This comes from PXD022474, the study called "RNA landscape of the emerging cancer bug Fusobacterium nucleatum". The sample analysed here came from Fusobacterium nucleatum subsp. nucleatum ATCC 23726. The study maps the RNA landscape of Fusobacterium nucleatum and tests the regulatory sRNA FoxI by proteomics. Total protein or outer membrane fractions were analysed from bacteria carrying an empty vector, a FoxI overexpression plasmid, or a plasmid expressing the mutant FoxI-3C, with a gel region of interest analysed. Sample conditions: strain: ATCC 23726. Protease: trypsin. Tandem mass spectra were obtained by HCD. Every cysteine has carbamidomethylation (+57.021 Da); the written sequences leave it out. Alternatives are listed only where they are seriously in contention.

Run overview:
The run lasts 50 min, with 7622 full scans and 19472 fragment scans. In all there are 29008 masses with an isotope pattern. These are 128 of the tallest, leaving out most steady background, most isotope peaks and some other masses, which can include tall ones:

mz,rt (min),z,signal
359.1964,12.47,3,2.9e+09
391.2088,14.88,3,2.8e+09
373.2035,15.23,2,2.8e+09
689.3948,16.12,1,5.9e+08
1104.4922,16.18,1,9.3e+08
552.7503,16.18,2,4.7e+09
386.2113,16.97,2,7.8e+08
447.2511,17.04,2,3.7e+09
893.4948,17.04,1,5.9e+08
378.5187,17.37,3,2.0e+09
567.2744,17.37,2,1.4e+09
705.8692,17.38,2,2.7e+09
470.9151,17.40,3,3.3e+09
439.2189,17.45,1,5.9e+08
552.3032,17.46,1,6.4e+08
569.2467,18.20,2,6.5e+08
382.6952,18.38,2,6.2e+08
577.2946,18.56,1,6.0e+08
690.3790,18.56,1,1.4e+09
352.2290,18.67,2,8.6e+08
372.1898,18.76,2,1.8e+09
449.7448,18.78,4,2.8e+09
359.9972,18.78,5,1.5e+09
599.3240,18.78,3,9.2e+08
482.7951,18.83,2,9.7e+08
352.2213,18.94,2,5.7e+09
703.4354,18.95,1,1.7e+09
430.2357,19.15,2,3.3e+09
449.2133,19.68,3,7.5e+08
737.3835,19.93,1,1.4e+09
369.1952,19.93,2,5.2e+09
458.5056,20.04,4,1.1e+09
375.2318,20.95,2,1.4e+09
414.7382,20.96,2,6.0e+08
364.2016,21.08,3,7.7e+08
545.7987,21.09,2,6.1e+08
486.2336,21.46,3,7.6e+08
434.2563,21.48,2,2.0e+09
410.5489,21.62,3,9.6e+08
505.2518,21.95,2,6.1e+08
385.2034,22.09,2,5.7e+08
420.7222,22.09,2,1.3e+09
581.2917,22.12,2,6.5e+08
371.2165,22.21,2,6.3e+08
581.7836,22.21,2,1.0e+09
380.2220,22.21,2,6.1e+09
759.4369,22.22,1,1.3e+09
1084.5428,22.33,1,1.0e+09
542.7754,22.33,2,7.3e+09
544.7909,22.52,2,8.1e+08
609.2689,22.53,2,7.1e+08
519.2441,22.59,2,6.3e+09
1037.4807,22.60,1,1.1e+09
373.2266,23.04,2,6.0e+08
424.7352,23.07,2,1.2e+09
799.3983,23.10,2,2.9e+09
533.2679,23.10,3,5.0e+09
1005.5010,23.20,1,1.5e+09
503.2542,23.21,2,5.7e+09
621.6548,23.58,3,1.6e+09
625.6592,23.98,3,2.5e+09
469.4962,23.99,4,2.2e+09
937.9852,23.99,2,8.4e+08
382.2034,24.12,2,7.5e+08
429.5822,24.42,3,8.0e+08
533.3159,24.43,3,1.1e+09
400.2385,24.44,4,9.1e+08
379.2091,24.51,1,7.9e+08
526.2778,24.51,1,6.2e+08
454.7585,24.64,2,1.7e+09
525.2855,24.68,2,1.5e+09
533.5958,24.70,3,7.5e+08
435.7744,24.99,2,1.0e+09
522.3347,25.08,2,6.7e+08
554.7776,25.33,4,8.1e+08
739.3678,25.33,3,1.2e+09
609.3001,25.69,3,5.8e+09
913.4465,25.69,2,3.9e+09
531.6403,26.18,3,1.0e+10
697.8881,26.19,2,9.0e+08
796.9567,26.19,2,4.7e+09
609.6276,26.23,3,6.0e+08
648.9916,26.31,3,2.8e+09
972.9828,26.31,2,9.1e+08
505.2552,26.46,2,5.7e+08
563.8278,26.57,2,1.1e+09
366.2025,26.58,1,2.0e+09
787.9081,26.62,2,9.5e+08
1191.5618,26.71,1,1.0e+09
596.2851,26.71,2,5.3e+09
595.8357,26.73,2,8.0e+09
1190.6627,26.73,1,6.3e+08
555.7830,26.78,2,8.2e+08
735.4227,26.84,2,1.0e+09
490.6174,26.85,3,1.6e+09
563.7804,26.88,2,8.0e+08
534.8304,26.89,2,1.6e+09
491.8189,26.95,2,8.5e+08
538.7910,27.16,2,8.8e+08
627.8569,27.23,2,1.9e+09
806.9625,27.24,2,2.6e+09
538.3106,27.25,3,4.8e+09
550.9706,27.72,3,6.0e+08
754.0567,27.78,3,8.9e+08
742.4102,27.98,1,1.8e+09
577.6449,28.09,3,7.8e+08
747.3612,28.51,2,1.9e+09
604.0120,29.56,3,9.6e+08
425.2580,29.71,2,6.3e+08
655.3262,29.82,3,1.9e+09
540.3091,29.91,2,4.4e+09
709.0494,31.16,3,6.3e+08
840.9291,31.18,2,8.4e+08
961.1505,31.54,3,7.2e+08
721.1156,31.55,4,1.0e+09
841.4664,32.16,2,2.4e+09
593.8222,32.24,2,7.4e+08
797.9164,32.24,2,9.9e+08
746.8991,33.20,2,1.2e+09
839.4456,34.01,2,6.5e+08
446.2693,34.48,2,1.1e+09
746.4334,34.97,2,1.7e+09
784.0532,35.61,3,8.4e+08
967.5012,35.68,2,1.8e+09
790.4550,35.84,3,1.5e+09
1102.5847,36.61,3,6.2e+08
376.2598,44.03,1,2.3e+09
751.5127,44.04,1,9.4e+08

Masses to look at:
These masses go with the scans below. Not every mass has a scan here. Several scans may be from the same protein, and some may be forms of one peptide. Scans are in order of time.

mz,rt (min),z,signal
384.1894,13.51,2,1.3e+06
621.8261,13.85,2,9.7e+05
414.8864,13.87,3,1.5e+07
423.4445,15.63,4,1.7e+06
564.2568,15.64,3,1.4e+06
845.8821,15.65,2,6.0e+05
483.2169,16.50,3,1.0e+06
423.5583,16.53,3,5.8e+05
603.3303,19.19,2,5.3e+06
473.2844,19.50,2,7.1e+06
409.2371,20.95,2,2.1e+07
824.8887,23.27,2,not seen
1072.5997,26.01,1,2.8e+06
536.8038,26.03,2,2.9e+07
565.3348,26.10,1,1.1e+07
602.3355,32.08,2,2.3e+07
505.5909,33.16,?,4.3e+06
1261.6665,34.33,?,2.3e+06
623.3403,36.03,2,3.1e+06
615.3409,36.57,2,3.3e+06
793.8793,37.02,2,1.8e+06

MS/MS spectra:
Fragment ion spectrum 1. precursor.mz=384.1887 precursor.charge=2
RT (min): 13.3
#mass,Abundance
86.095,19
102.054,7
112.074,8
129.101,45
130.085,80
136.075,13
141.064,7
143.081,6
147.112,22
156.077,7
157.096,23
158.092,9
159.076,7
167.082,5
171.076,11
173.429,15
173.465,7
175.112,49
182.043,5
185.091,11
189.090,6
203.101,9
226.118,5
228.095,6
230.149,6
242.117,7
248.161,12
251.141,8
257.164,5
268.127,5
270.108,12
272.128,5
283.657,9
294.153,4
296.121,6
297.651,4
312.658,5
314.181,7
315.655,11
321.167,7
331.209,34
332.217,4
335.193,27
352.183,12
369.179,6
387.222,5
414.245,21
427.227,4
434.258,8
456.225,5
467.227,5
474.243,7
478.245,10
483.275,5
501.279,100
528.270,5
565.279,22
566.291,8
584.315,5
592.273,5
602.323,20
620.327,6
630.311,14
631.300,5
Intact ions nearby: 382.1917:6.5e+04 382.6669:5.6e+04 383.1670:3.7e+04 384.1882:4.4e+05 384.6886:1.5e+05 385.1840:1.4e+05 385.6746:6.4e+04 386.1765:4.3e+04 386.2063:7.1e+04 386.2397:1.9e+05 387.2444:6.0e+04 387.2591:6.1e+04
Annotated peaks:
  331.21 y3
  478.25 y4
  565.28 y5
  203.10 b2
  158.09 y1-NH3
  257.16 y2-NH3
  314.18 y3-NH3
  414.25 y4-CH4SO
  501.28 y5-CH4SO
  602.32 y6-CH4SO
  185.09 b2-H2O
  272.13 b3-H2O
Proposed peptide: TTSM[Oxidation]GVR
Conf.: 0.55
Other contenders: nothing close
Protein: Uncharacterized protein (HMPREF0397_1798, D5RF13), if the peptide is right

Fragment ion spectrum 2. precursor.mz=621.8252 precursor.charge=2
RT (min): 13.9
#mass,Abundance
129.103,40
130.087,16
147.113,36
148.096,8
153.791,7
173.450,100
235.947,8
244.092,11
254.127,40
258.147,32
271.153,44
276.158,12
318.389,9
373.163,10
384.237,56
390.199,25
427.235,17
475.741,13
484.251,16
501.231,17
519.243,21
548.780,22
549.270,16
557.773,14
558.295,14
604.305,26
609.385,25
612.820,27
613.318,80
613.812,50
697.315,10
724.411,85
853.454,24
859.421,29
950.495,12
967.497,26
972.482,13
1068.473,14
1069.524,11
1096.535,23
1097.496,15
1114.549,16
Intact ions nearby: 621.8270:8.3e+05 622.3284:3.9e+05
Annotated peaks:
  147.11 y1
  276.16 y2
  390.20 y3
  519.24 y4
  859.42 y7
  271.15 b2
  384.24 b3
  609.39 b5
  724.41 b6
  853.45 b7
  427.24 b7++
  967.50 b8
  484.25 b8++
  1096.54 b9
  548.78 b9++
  129.10 y1-H2O
  130.09 y1-NH3
  258.15 y2-H2O
  501.23 y4-H2O
  254.13 b2-NH3
  475.74 b8-NH3++
  612.82 prec-H2O++
  613.32 prec-NH3++
  244.09 EN internal
Proposed peptide: NRLPKDENEK
Conf.: 0.99
Other contenders: nothing close
Protein: Uncharacterized protein (HMPREF0397_1798, D5RF13)

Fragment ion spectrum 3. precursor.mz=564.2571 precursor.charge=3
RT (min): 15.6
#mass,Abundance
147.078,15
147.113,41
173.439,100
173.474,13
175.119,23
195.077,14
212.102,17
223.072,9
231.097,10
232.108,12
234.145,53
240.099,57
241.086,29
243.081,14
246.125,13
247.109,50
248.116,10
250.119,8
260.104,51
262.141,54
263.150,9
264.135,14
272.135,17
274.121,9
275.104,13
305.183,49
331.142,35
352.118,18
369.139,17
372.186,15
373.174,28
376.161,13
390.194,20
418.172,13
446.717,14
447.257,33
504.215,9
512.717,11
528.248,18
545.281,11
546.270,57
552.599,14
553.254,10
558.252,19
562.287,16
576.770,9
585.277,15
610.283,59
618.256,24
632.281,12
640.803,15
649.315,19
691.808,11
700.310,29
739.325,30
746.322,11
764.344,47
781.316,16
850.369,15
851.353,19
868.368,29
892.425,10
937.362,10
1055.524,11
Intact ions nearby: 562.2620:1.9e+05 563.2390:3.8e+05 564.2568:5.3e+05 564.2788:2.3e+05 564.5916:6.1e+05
Annotated peaks:
  147.11 y1
  262.14 y2
  447.26 y4
  562.29 y5
  649.32 y6
  764.34 y7
  892.43 y8
  446.72 y8++
  528.25 y9++
  585.28 y10++
  700.31 y12++
  632.28 y6-NH3
  746.32 y7-H2O
  576.77 y10-NH3++
  640.80 y11-H2O++
  691.81 y12-NH3++
  274.12 b2-H2O
  275.10 b2-NH3
  504.22 b4-H2O
  618.26 b5-H2O
  781.32 b6-H2O
  512.72 b8-H2O++
  264.14 a2
  558.25 prec-H2O+++
Proposed peptide: QYTENYKDSN[Deamidated]GKDK
Conf.: 0.98
Other contenders: nothing close
Protein: Uncharacterized protein (HMPREF0397_1798, D5RF13)

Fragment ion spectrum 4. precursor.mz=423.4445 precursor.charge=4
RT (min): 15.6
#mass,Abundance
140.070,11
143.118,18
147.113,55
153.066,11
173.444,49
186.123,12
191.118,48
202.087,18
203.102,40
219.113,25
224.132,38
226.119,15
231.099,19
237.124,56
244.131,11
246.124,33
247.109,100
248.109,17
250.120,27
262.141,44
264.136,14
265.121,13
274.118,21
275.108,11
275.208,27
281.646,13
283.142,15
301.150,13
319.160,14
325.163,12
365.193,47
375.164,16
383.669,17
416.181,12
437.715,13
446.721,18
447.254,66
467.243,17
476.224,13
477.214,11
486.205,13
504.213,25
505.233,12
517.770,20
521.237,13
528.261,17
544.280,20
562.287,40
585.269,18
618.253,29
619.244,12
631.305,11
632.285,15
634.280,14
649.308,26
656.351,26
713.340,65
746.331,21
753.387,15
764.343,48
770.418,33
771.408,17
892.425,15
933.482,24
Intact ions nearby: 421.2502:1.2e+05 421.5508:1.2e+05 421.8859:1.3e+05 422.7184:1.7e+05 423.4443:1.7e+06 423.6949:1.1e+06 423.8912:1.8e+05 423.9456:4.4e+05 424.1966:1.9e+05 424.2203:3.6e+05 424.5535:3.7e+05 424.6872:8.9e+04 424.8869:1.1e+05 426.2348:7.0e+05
The same neutral mass as scan 3, at another charge and at about the same time. Shared peaks include scan 3's y4, y5, y6, y7, y8, y8++, y9++ and y10++.
Annotated peaks:
  147.11 y1
  262.14 y2
  447.25 y4
  224.13 y4++
  562.29 y5
  281.65 y5++
  649.31 y6
  325.16 y6++
  764.34 y7
  892.43 y8
  446.72 y8++
  528.26 y9++
  585.27 y10++
  477.21 b12+++
  244.13 y2-H2O
  544.28 y5-H2O
  631.31 y6-H2O
  632.29 y6-NH3
  746.33 y7-H2O
  437.72 y8-H2O++
  274.12 b2-H2O
  275.11 b2-NH3
  375.16 b3-H2O
  504.21 b4-H2O
  618.25 b5-H2O
  619.24 b5-NH3
  264.14 a2
  186.12 GK internal
  203.10 TE-CO internal
  231.10 TE internal
  237.12 YT-CO internal
  247.11 YT-H2O internal
  265.12 YT internal
  301.15 N[Deamidated]GK internal
  416.18 N[Deamidated]GKD internal
  521.24 NYKD internal
Proposed peptide: QYTENYKDSN[Deamidated]GKDK
Conf.: 0.99
Other contenders: nothing close
Protein: Uncharacterized protein (HMPREF0397_1798, D5RF13)

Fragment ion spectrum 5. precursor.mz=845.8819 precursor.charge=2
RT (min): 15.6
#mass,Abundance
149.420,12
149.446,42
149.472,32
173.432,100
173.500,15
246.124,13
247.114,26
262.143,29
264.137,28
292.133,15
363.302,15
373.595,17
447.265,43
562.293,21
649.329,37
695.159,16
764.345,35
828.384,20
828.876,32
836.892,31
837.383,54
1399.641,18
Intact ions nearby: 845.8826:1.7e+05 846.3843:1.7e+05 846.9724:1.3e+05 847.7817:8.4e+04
Same neutral mass as scan 3, in a different charge state and at about the same time. Shared peaks include scan 3's y2, y4, y5, y6 and y7.
Annotated peaks:
  262.14 y2
  447.27 y4
  562.29 y5
  649.33 y6
  764.35 y7
  1399.64 y12
  292.13 b2
  264.14 a2
  836.89 prec-H2O++
  837.38 prec-NH3++
Proposed peptide: QYTENYKDSN[Deamidated]GKDK
Conf.: 0.90
Other contenders: nothing close
Protein: Uncharacterized protein (HMPREF0397_1798, D5RF13)

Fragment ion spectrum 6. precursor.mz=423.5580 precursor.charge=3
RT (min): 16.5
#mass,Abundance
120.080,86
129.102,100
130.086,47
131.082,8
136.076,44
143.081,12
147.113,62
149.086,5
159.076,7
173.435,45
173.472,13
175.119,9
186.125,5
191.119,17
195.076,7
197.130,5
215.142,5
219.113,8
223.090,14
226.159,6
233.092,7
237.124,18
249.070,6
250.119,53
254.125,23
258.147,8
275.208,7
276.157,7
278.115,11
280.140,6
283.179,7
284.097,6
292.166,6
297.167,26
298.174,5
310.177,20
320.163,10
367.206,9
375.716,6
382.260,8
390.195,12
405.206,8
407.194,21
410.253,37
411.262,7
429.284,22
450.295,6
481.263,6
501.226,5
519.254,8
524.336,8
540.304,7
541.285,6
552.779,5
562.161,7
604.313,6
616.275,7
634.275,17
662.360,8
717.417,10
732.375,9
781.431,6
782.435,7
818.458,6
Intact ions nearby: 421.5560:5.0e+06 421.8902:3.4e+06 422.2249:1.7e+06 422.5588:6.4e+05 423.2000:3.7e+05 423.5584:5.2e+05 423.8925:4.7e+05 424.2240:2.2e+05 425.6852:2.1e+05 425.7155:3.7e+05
Against scan 2, this peptide measures about 26.02 Da heavier. Recurring here: that scan's y1, y2 and y3. Moved by the same mass: that scan's b2 to 297.17, b3 to 410.25.
Annotated peaks:
  147.11 y1
  276.16 y2
  390.20 y3
  634.28 y5
  297.17 b2
  149.09 b2++
  410.25 b3
  375.72 b6++
  129.10 y1-H2O
  130.09 y1-NH3
  258.15 y2-H2O
  501.23 y4-H2O
  280.14 b2-NH3
  367.21 b6-NH3++
  552.78 b9-H2O++
  382.26 a3
Proposed peptide: [Delta:H(2)C(2)]-NRLPKDENEK
Conf.: 0.65
Other contenders: nothing close
Protein: Uncharacterized protein (HMPREF0397_1798, D5RF13), if the peptide is right

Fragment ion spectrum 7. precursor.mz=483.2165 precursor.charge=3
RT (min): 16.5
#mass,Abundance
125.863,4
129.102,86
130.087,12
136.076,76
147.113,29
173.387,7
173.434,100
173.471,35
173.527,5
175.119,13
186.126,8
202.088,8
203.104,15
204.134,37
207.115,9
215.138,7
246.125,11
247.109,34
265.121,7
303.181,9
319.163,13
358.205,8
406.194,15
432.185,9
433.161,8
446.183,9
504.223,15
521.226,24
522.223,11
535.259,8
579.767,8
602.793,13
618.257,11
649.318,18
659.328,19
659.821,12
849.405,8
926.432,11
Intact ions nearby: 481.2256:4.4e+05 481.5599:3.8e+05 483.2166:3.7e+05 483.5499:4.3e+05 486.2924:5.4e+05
Compared with scan 4, this peptide measures about 243.12 Da lighter. The peaks in common include scan 4's y1. Moved by the same mass: that scan's y4 to 204.13 (y2 here), y5 to 319.16 (y3 here), y6 to 406.19 (y4 here), y7 to 521.23 (y5 here), y8 to 649.32 (y6 here).
Annotated peaks:
  147.11 y1
  204.13 y2
  319.16 y3
  406.19 y4
  521.23 y5
  649.32 y6
  926.43 y8
  522.22 b4
  129.10 y1-H2O
  130.09 y1-NH3
  186.13 y2-H2O
  618.26 b5-H2O
  136.08 immonium Y
Proposed peptide: QYTENYKDSN[Deamidated]GK
Conf.: 0.99
Other contenders: nothing close
Protein: Uncharacterized protein (HMPREF0397_1798, D5RF13)

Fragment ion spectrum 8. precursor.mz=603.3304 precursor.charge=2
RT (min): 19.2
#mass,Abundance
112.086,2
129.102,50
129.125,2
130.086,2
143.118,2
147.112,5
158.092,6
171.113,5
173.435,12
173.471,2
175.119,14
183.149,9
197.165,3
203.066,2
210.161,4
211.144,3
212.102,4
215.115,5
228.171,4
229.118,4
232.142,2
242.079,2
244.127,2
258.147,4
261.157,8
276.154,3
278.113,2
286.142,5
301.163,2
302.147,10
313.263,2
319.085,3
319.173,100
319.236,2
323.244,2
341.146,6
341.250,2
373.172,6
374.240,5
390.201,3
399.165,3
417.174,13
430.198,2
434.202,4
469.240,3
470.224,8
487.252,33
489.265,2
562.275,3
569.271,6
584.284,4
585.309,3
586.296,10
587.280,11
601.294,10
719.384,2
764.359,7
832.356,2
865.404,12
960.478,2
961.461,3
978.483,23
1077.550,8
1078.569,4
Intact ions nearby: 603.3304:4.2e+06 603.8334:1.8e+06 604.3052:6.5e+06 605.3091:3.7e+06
Annotated peaks:
  147.11 y1
  276.15 y2
  390.20 y3
  487.25 y4
  601.29 y5
  764.36 y6
  865.40 y7
  978.48 y8
  1077.55 y9
  228.17 b2
  341.25 b3
  129.10 y1-H2O
  130.09 y1-NH3
  258.15 y2-H2O
  373.17 y3-NH3
  469.24 y4-H2O
  470.22 y4-NH3
  960.48 y8-H2O
  961.46 y8-NH3
  210.16 b2-H2O
  211.14 b2-NH3
  323.24 b3-H2O
  313.26 a3
  341.15 PNE internal
Proposed peptide: KVLTYNPNEK
Conf.: 0.99
Other contenders: nothing close
Protein: Uncharacterized protein (HMPREF0397_1798, D5RF13)

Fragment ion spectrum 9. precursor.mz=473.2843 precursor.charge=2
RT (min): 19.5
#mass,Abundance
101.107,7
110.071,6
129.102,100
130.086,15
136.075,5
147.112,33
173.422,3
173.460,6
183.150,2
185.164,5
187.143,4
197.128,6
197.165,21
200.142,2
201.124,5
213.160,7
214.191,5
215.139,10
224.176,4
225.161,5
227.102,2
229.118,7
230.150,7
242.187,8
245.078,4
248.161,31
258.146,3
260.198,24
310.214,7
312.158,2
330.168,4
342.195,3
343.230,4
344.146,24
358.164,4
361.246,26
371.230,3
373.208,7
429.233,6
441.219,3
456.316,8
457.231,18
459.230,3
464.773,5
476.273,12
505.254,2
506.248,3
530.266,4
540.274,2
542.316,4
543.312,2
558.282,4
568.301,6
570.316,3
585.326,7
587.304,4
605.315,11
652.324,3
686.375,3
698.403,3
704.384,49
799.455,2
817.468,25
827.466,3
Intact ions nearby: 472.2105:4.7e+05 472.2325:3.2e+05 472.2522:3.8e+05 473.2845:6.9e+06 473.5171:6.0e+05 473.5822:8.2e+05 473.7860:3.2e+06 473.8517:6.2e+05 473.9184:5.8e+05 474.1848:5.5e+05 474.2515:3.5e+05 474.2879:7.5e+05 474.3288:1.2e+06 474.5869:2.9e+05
Annotated peaks:
  147.11 y1
  248.16 y2
  361.25 y3
  476.27 y4
  605.32 y5
  704.38 y6
  817.47 y7
  242.19 b2
  585.33 b5
  698.40 b6
  799.46 b7
  129.10 y1-H2O
  130.09 y1-NH3
  230.15 y2-H2O
  343.23 y3-H2O
  587.30 y5-H2O
  686.38 y6-H2O
  224.18 b2-H2O
  225.16 b2-NH3
  568.30 b5-NH3
  101.11 a1
  214.19 a2
  464.77 prec-NH3++
  185.16 IV-CO internal
  187.14 IT-CO internal
  197.13 IT-H2O internal
  201.12 VE-CO internal
  213.16 IV internal
  215.14 IT internal
  229.12 VE internal
  245.08 ED internal
  312.16 DIT-H2O internal
  330.17 DIT internal
  344.15 VED internal
  358.16 EDI internal
  457.23 IVED internal
Proposed peptide: KIVEDITK
Conf.: 0.99
Other contenders: nothing close
Protein: Uncharacterized protein (HMPREF0397_1798, D5RF13)

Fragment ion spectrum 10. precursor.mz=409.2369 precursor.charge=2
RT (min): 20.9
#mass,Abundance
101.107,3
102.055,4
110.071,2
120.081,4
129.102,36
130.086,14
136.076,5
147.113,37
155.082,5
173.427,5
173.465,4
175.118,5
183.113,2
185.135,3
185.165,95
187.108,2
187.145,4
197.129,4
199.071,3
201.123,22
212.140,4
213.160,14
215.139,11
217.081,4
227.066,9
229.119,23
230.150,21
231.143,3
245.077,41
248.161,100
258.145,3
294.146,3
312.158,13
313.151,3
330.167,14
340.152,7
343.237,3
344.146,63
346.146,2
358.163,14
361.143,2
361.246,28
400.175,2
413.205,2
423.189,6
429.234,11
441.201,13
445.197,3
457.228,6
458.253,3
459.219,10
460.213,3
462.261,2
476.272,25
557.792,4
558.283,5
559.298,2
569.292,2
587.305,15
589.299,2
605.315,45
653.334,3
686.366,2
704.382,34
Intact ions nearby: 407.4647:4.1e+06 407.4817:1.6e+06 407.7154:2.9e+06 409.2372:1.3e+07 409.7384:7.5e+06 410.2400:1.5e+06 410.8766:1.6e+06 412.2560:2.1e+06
Relative to scan 9, this peptide measures about 128.09 Da lighter. Shared peaks include scan 9's y1, y2, y3, y4, y5 and y6. Shifted by that mass: scan 9's b5 to 457.23 (b4 here).
Annotated peaks:
  147.11 y1
  248.16 y2
  361.25 y3
  476.27 y4
  605.32 y5
  704.38 y6
  213.16 b2
  457.23 b4
  129.10 y1-H2O
  130.09 y1-NH3
  230.15 y2-H2O
  343.24 y3-H2O
  587.31 y5-H2O
  686.37 y6-H2O
  185.17 a2
  429.23 a4
  187.15 IT-CO internal
  197.13 IT-H2O internal
  201.12 VE-CO internal
  215.14 IT internal
  217.08 ED-CO internal
  227.07 ED-H2O internal
  229.12 VE internal
  245.08 ED internal
  312.16 DIT-H2O internal
  330.17 DIT internal
  340.15 EDI-H2O internal
  344.15 VED internal
  358.16 EDI internal
  101.11 immonium K
  102.06 immonium E
Proposed peptide: IVEDITK
Conf.: 0.99
Other contenders: nothing close
Protein: Uncharacterized protein (HMPREF0397_1798, D5RF13)

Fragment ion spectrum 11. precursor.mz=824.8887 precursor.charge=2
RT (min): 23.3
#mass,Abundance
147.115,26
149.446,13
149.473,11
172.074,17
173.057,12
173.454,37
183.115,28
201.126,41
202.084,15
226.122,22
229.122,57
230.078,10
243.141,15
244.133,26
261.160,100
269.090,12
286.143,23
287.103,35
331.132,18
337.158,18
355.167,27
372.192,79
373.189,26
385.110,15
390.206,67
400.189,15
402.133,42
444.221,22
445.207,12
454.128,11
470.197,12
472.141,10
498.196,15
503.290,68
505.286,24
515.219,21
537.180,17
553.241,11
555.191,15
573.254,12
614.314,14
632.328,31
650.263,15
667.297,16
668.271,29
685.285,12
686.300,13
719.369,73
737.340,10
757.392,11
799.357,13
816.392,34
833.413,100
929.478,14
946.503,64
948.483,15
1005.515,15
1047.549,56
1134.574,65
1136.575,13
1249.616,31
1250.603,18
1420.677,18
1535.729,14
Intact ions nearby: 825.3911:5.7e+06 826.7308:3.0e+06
Annotated peaks:
  147.12 y1
  261.16 y2
  390.21 y3
  503.29 y4
  719.37 y6
  833.41 y7
  946.50 y8
  1047.55 y9
  1134.57 y10
  1249.62 y11
  1420.68 y13
  229.12 b2
  286.14 b3
  400.19 b4
  515.22 b5
  816.39 b8
  244.13 y2-NH3
  372.19 y3-H2O
  929.48 y8-NH3
  685.29 b7-H2O
  799.36 b8-NH3
  201.13 a2
  172.07 GN internal
  173.06 N[Deamidated]G internal
  202.08 NS internal
  230.08 ND internal
  287.10 N[Deamidated]GN internal
  331.13 NSE internal
  402.13 N[Deamidated]GND internal
Proposed peptide: IN[Deamidated]GNDSTLNSEIENK
Conf.: 0.98
Other contenders: nothing close
Protein: Uncharacterized protein (HMPREF0397_1798, D5RF13)

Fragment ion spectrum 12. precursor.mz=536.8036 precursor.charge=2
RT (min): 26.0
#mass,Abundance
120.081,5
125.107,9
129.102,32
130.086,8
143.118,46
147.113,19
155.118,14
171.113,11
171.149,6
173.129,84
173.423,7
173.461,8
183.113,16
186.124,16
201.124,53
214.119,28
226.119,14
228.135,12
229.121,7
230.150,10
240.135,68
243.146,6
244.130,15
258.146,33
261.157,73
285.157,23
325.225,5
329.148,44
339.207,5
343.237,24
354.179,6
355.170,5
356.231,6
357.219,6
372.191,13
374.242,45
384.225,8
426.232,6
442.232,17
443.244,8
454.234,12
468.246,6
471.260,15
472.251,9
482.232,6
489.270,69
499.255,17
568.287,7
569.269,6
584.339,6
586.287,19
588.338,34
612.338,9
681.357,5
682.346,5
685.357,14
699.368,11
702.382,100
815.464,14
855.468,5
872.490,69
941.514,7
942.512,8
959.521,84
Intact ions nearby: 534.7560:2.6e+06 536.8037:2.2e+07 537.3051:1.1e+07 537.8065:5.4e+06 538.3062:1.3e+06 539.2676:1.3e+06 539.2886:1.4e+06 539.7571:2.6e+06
Annotated peaks:
  147.11 y1
  261.16 y2
  374.24 y3
  489.27 y4
  588.34 y5
  702.38 y6
  815.46 y7
  872.49 y8
  959.52 y9
  201.12 b2
  258.15 b3
  584.34 b6
  699.37 b7
  129.10 y1-H2O
  130.09 y1-NH3
  243.15 y2-H2O
  244.13 y2-NH3
  356.23 y3-H2O
  357.22 y3-NH3
  471.26 y4-H2O
  685.36 y6-NH3
  855.47 y8-NH3
  941.51 y9-H2O
  183.11 b2-H2O
  240.14 b3-H2O
  468.25 b5-NH3
  681.36 b7-H2O
  682.35 b7-NH3
  173.13 a2
  230.15 a3
  143.12 GI-CO internal
  171.11 GI internal
  186.12 NV-CO internal
  214.12 NV internal
  228.14 IN internal
  229.12 DI internal
  285.16 GIN internal
  329.15 NVD internal
  372.19 SGIN internal
  384.23 GINV internal
  442.23 INVD internal
  942.51 y9-H2O iso1
Proposed peptide: LSGINVDINK
Conf.: 0.99
Other contenders: nothing close
Protein: Uncharacterized protein (HMPREF0397_1798, D5RF13)

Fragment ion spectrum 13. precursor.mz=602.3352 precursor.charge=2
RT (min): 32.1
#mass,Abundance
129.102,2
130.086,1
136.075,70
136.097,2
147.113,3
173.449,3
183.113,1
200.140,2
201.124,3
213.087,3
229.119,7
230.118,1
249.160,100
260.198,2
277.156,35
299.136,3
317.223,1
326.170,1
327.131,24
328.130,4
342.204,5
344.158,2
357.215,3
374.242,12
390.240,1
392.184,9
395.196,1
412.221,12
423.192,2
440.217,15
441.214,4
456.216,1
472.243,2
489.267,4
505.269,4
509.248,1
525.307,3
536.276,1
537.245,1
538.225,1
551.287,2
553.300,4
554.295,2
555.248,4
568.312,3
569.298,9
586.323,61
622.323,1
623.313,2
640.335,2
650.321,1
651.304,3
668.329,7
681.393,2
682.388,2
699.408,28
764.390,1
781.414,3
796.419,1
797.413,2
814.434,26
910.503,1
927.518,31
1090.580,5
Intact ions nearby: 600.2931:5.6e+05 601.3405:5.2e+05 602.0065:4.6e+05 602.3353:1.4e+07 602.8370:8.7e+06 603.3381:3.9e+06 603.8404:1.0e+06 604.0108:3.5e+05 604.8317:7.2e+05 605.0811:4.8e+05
Annotated peaks:
  147.11 y1
  260.20 y2
  374.24 y3
  489.27 y4
  586.32 y5
  699.41 y6
  814.43 y7
  927.52 y8
  1090.58 y9
  277.16 b2
  390.24 b3
  505.27 b4
  129.10 y1-H2O
  130.09 y1-NH3
  357.22 y3-NH3
  472.24 y4-NH3
  568.31 y5-H2O
  569.30 y5-NH3
  681.39 y6-H2O
  796.42 y7-H2O
  797.41 y7-NH3
  249.16 a2
  201.12 LD-CO internal
  213.09 PD internal
  229.12 LD internal
  326.17 DLP internal
  327.13 PDN internal
  342.20 LDL internal
  392.18 YLD internal
  440.22 LPDN internal
  136.08 immonium Y
Proposed peptide: LYLDLPDNIK
Conf.: 0.99
Other contenders: nothing close
Protein: Uncharacterized protein (HMPREF0397_1798, D5RF13)

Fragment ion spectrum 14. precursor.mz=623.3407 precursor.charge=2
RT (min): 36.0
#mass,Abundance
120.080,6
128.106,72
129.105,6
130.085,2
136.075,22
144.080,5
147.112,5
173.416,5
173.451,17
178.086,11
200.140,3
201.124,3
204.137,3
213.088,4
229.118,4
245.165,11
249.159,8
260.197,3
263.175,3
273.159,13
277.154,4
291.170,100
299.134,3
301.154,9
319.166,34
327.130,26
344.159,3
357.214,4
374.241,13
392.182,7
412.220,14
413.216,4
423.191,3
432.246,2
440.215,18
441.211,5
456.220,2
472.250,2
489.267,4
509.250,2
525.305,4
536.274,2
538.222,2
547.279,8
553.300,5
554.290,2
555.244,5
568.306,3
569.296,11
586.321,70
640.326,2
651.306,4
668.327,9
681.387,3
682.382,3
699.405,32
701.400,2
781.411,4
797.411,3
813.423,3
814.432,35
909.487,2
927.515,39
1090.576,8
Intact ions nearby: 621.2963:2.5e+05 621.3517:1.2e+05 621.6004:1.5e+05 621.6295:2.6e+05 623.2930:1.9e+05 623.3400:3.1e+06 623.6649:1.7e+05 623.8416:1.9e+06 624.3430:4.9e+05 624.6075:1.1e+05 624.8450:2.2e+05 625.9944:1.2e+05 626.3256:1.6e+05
Compared with scan 13, this peptide measures about 42.01 Da heavier. Recurring here: that scan's y2, y3, y4, y5, y6, y7, y8 and y9. Shifted by that mass: that scan's b2 to 319.17, b3 to 432.25, b4 to 547.28.
Annotated peaks:
  147.11 y1
  260.20 y2
  374.24 y3
  489.27 y4
  586.32 y5
  699.41 y6
  814.43 y7
  927.52 y8
  1090.58 y9
  319.17 b2
  432.25 b3
  547.28 b4
  130.09 y1-NH3
  357.21 y3-NH3
  568.31 y5-H2O
  569.30 y5-NH3
  681.39 y6-H2O
  682.38 y6-NH3
  797.41 y7-NH3
  301.15 b2-H2O
  128.11 a1
  291.17 a2
  201.12 LD-CO internal
  213.09 PD internal
  229.12 LD internal
  249.16 YL-CO internal
  277.15 YL internal
  327.13 PDN internal
  392.18 YLD internal
  440.22 LPDN internal
  136.08 immonium Y
Proposed peptide: [Acetyl]-LYLDLPDNIK
Conf.: 0.85
Other contenders: nothing close
Protein: Uncharacterized protein (HMPREF0397_1798, D5RF13)

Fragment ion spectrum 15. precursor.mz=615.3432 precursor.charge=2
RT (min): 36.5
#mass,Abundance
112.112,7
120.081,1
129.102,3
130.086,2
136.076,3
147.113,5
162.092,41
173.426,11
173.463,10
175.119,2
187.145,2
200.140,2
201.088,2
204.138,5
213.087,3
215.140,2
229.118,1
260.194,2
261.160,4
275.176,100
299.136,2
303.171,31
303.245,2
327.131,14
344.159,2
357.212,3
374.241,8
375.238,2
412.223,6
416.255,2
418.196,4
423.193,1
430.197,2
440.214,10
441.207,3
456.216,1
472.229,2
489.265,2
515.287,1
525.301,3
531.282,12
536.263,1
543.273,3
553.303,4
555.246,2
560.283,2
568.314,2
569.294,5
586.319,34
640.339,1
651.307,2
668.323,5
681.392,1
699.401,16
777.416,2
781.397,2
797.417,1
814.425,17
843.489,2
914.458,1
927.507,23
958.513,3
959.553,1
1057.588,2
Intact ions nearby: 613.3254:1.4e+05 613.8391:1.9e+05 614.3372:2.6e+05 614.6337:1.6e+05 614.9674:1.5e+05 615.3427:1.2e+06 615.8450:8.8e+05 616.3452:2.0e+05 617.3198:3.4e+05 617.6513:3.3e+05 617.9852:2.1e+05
Compared with scan 13, this peptide measures about 26.02 Da heavier. Recurring here: that scan's y1, y2, y3, y4, y5, y6, y7 and y8. Shifted by that mass: that scan's b2 to 303.17, b3 to 416.26, b4 to 531.28.
Annotated peaks:
  147.11 y1
  260.19 y2
  374.24 y3
  489.27 y4
  586.32 y5
  699.40 y6
  814.43 y7
  927.51 y8
  303.17 b2
  416.26 b3
  531.28 b4
  129.10 y1-H2O
  130.09 y1-NH3
  357.21 y3-NH3
  568.31 y5-H2O
  569.29 y5-NH3
  681.39 y6-H2O
  797.42 y7-NH3
  112.11 a1
  275.18 a2
  213.09 PD internal
  229.12 LD internal
  327.13 PDN internal
  440.21 LPDN internal
  136.08 immonium Y
Proposed peptide: [Delta:H(2)C(2)]-LYLDLPDNIK
Conf.: 0.85
Other contenders: nothing close
Protein: Uncharacterized protein (HMPREF0397_1798, D5RF13)

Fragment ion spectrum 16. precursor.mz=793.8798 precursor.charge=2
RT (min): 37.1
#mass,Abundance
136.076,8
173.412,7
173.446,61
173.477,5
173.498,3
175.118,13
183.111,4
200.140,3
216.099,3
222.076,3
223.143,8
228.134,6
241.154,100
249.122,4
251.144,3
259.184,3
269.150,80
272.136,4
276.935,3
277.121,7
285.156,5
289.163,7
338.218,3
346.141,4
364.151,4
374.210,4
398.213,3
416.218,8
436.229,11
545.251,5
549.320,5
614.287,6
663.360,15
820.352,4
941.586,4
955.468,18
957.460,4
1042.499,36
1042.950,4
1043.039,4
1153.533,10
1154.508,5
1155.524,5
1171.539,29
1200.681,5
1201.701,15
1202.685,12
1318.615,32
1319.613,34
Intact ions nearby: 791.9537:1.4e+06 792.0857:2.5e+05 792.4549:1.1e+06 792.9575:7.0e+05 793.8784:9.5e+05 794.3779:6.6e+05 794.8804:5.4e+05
Annotated peaks:
  175.12 y1
  289.16 y2
  436.23 y3
  549.32 y4
  663.36 y5
  955.47 y7
  1042.50 y8
  1171.54 y9
  1318.62 y10
  269.15 b2
  416.22 b3
  272.14 y2-NH3
  1153.53 y9-H2O
  1154.51 y9-NH3
  251.14 b2-H2O
  398.21 b3-H2O
  614.29 b5-H2O
  241.15 a2
  200.14 NI-CO internal
  228.13 NI internal
  249.12 FE-CO internal
  277.12 FE internal
  346.14 FES-H2O internal
  364.15 FES internal
  136.08 immonium Y
  1319.61 y10 iso1
Proposed peptide: [Delta:H(2)C(2)]-ELFESYENIFNR
Conf.: 0.85
Other contenders: nothing close
Protein: Uncharacterized protein (HMPREF0397_1798, D5RF13)

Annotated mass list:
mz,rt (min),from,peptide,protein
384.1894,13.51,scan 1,TTSM[Oxidation]GVR (uncertain),"Uncharacterized protein (D5RF13), if the peptide is right"
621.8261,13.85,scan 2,NRLPKDENEK,Uncharacterized protein (D5RF13)
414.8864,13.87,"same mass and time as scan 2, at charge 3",NRLPKDENEK,Uncharacterized protein (D5RF13)
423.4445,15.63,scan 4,QYTENYKDSN[Deamidated]GKDK,Uncharacterized protein (D5RF13)
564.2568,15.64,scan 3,QYTENYKDSN[Deamidated]GKDK,Uncharacterized protein (D5RF13)
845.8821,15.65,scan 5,QYTENYKDSN[Deamidated]GKDK,Uncharacterized protein (D5RF13)
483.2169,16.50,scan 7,QYTENYKDSN[Deamidated]GK,Uncharacterized protein (D5RF13)
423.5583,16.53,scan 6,[Delta:H(2)C(2)]-NRLPKDENEK (uncertain),"Uncharacterized protein (D5RF13), if the peptide is right"
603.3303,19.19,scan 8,KVLTYNPNEK,Uncharacterized protein (D5RF13)
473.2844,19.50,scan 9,KIVEDITK,Uncharacterized protein (D5RF13)
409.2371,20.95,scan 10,IVEDITK,Uncharacterized protein (D5RF13)
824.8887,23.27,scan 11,IN[Deamidated]GNDSTLNSEIENK,Uncharacterized protein (D5RF13)
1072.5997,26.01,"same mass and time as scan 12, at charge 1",LSGINVDINK,Uncharacterized protein (D5RF13)
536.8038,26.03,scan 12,LSGINVDINK,Uncharacterized protein (D5RF13)
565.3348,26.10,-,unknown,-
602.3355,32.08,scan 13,LYLDLPDNIK,Uncharacterized protein (D5RF13)
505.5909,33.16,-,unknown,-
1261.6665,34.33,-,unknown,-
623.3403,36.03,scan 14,[Acetyl]-LYLDLPDNIK,Uncharacterized protein (D5RF13)
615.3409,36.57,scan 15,[Delta:H(2)C(2)]-LYLDLPDNIK,Uncharacterized protein (D5RF13)
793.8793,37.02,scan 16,[Delta:H(2)C(2)]-ELFESYENIFNR,Uncharacterized protein (D5RF13)

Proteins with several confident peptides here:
- Scans 2, 3, 4, 5, 7, 8, 9, 10, 11, 12, 13, 14, 15 and 16: 10 peptides of Uncharacterized protein (HMPREF0397_1798, D5RF13). These scans cover residues 75-86, 106-115, 118-127, 163-172, 194-208, 251-264, 327-336 and 343-350 of its 364 residues. Scans 1 and 6 may belong here too.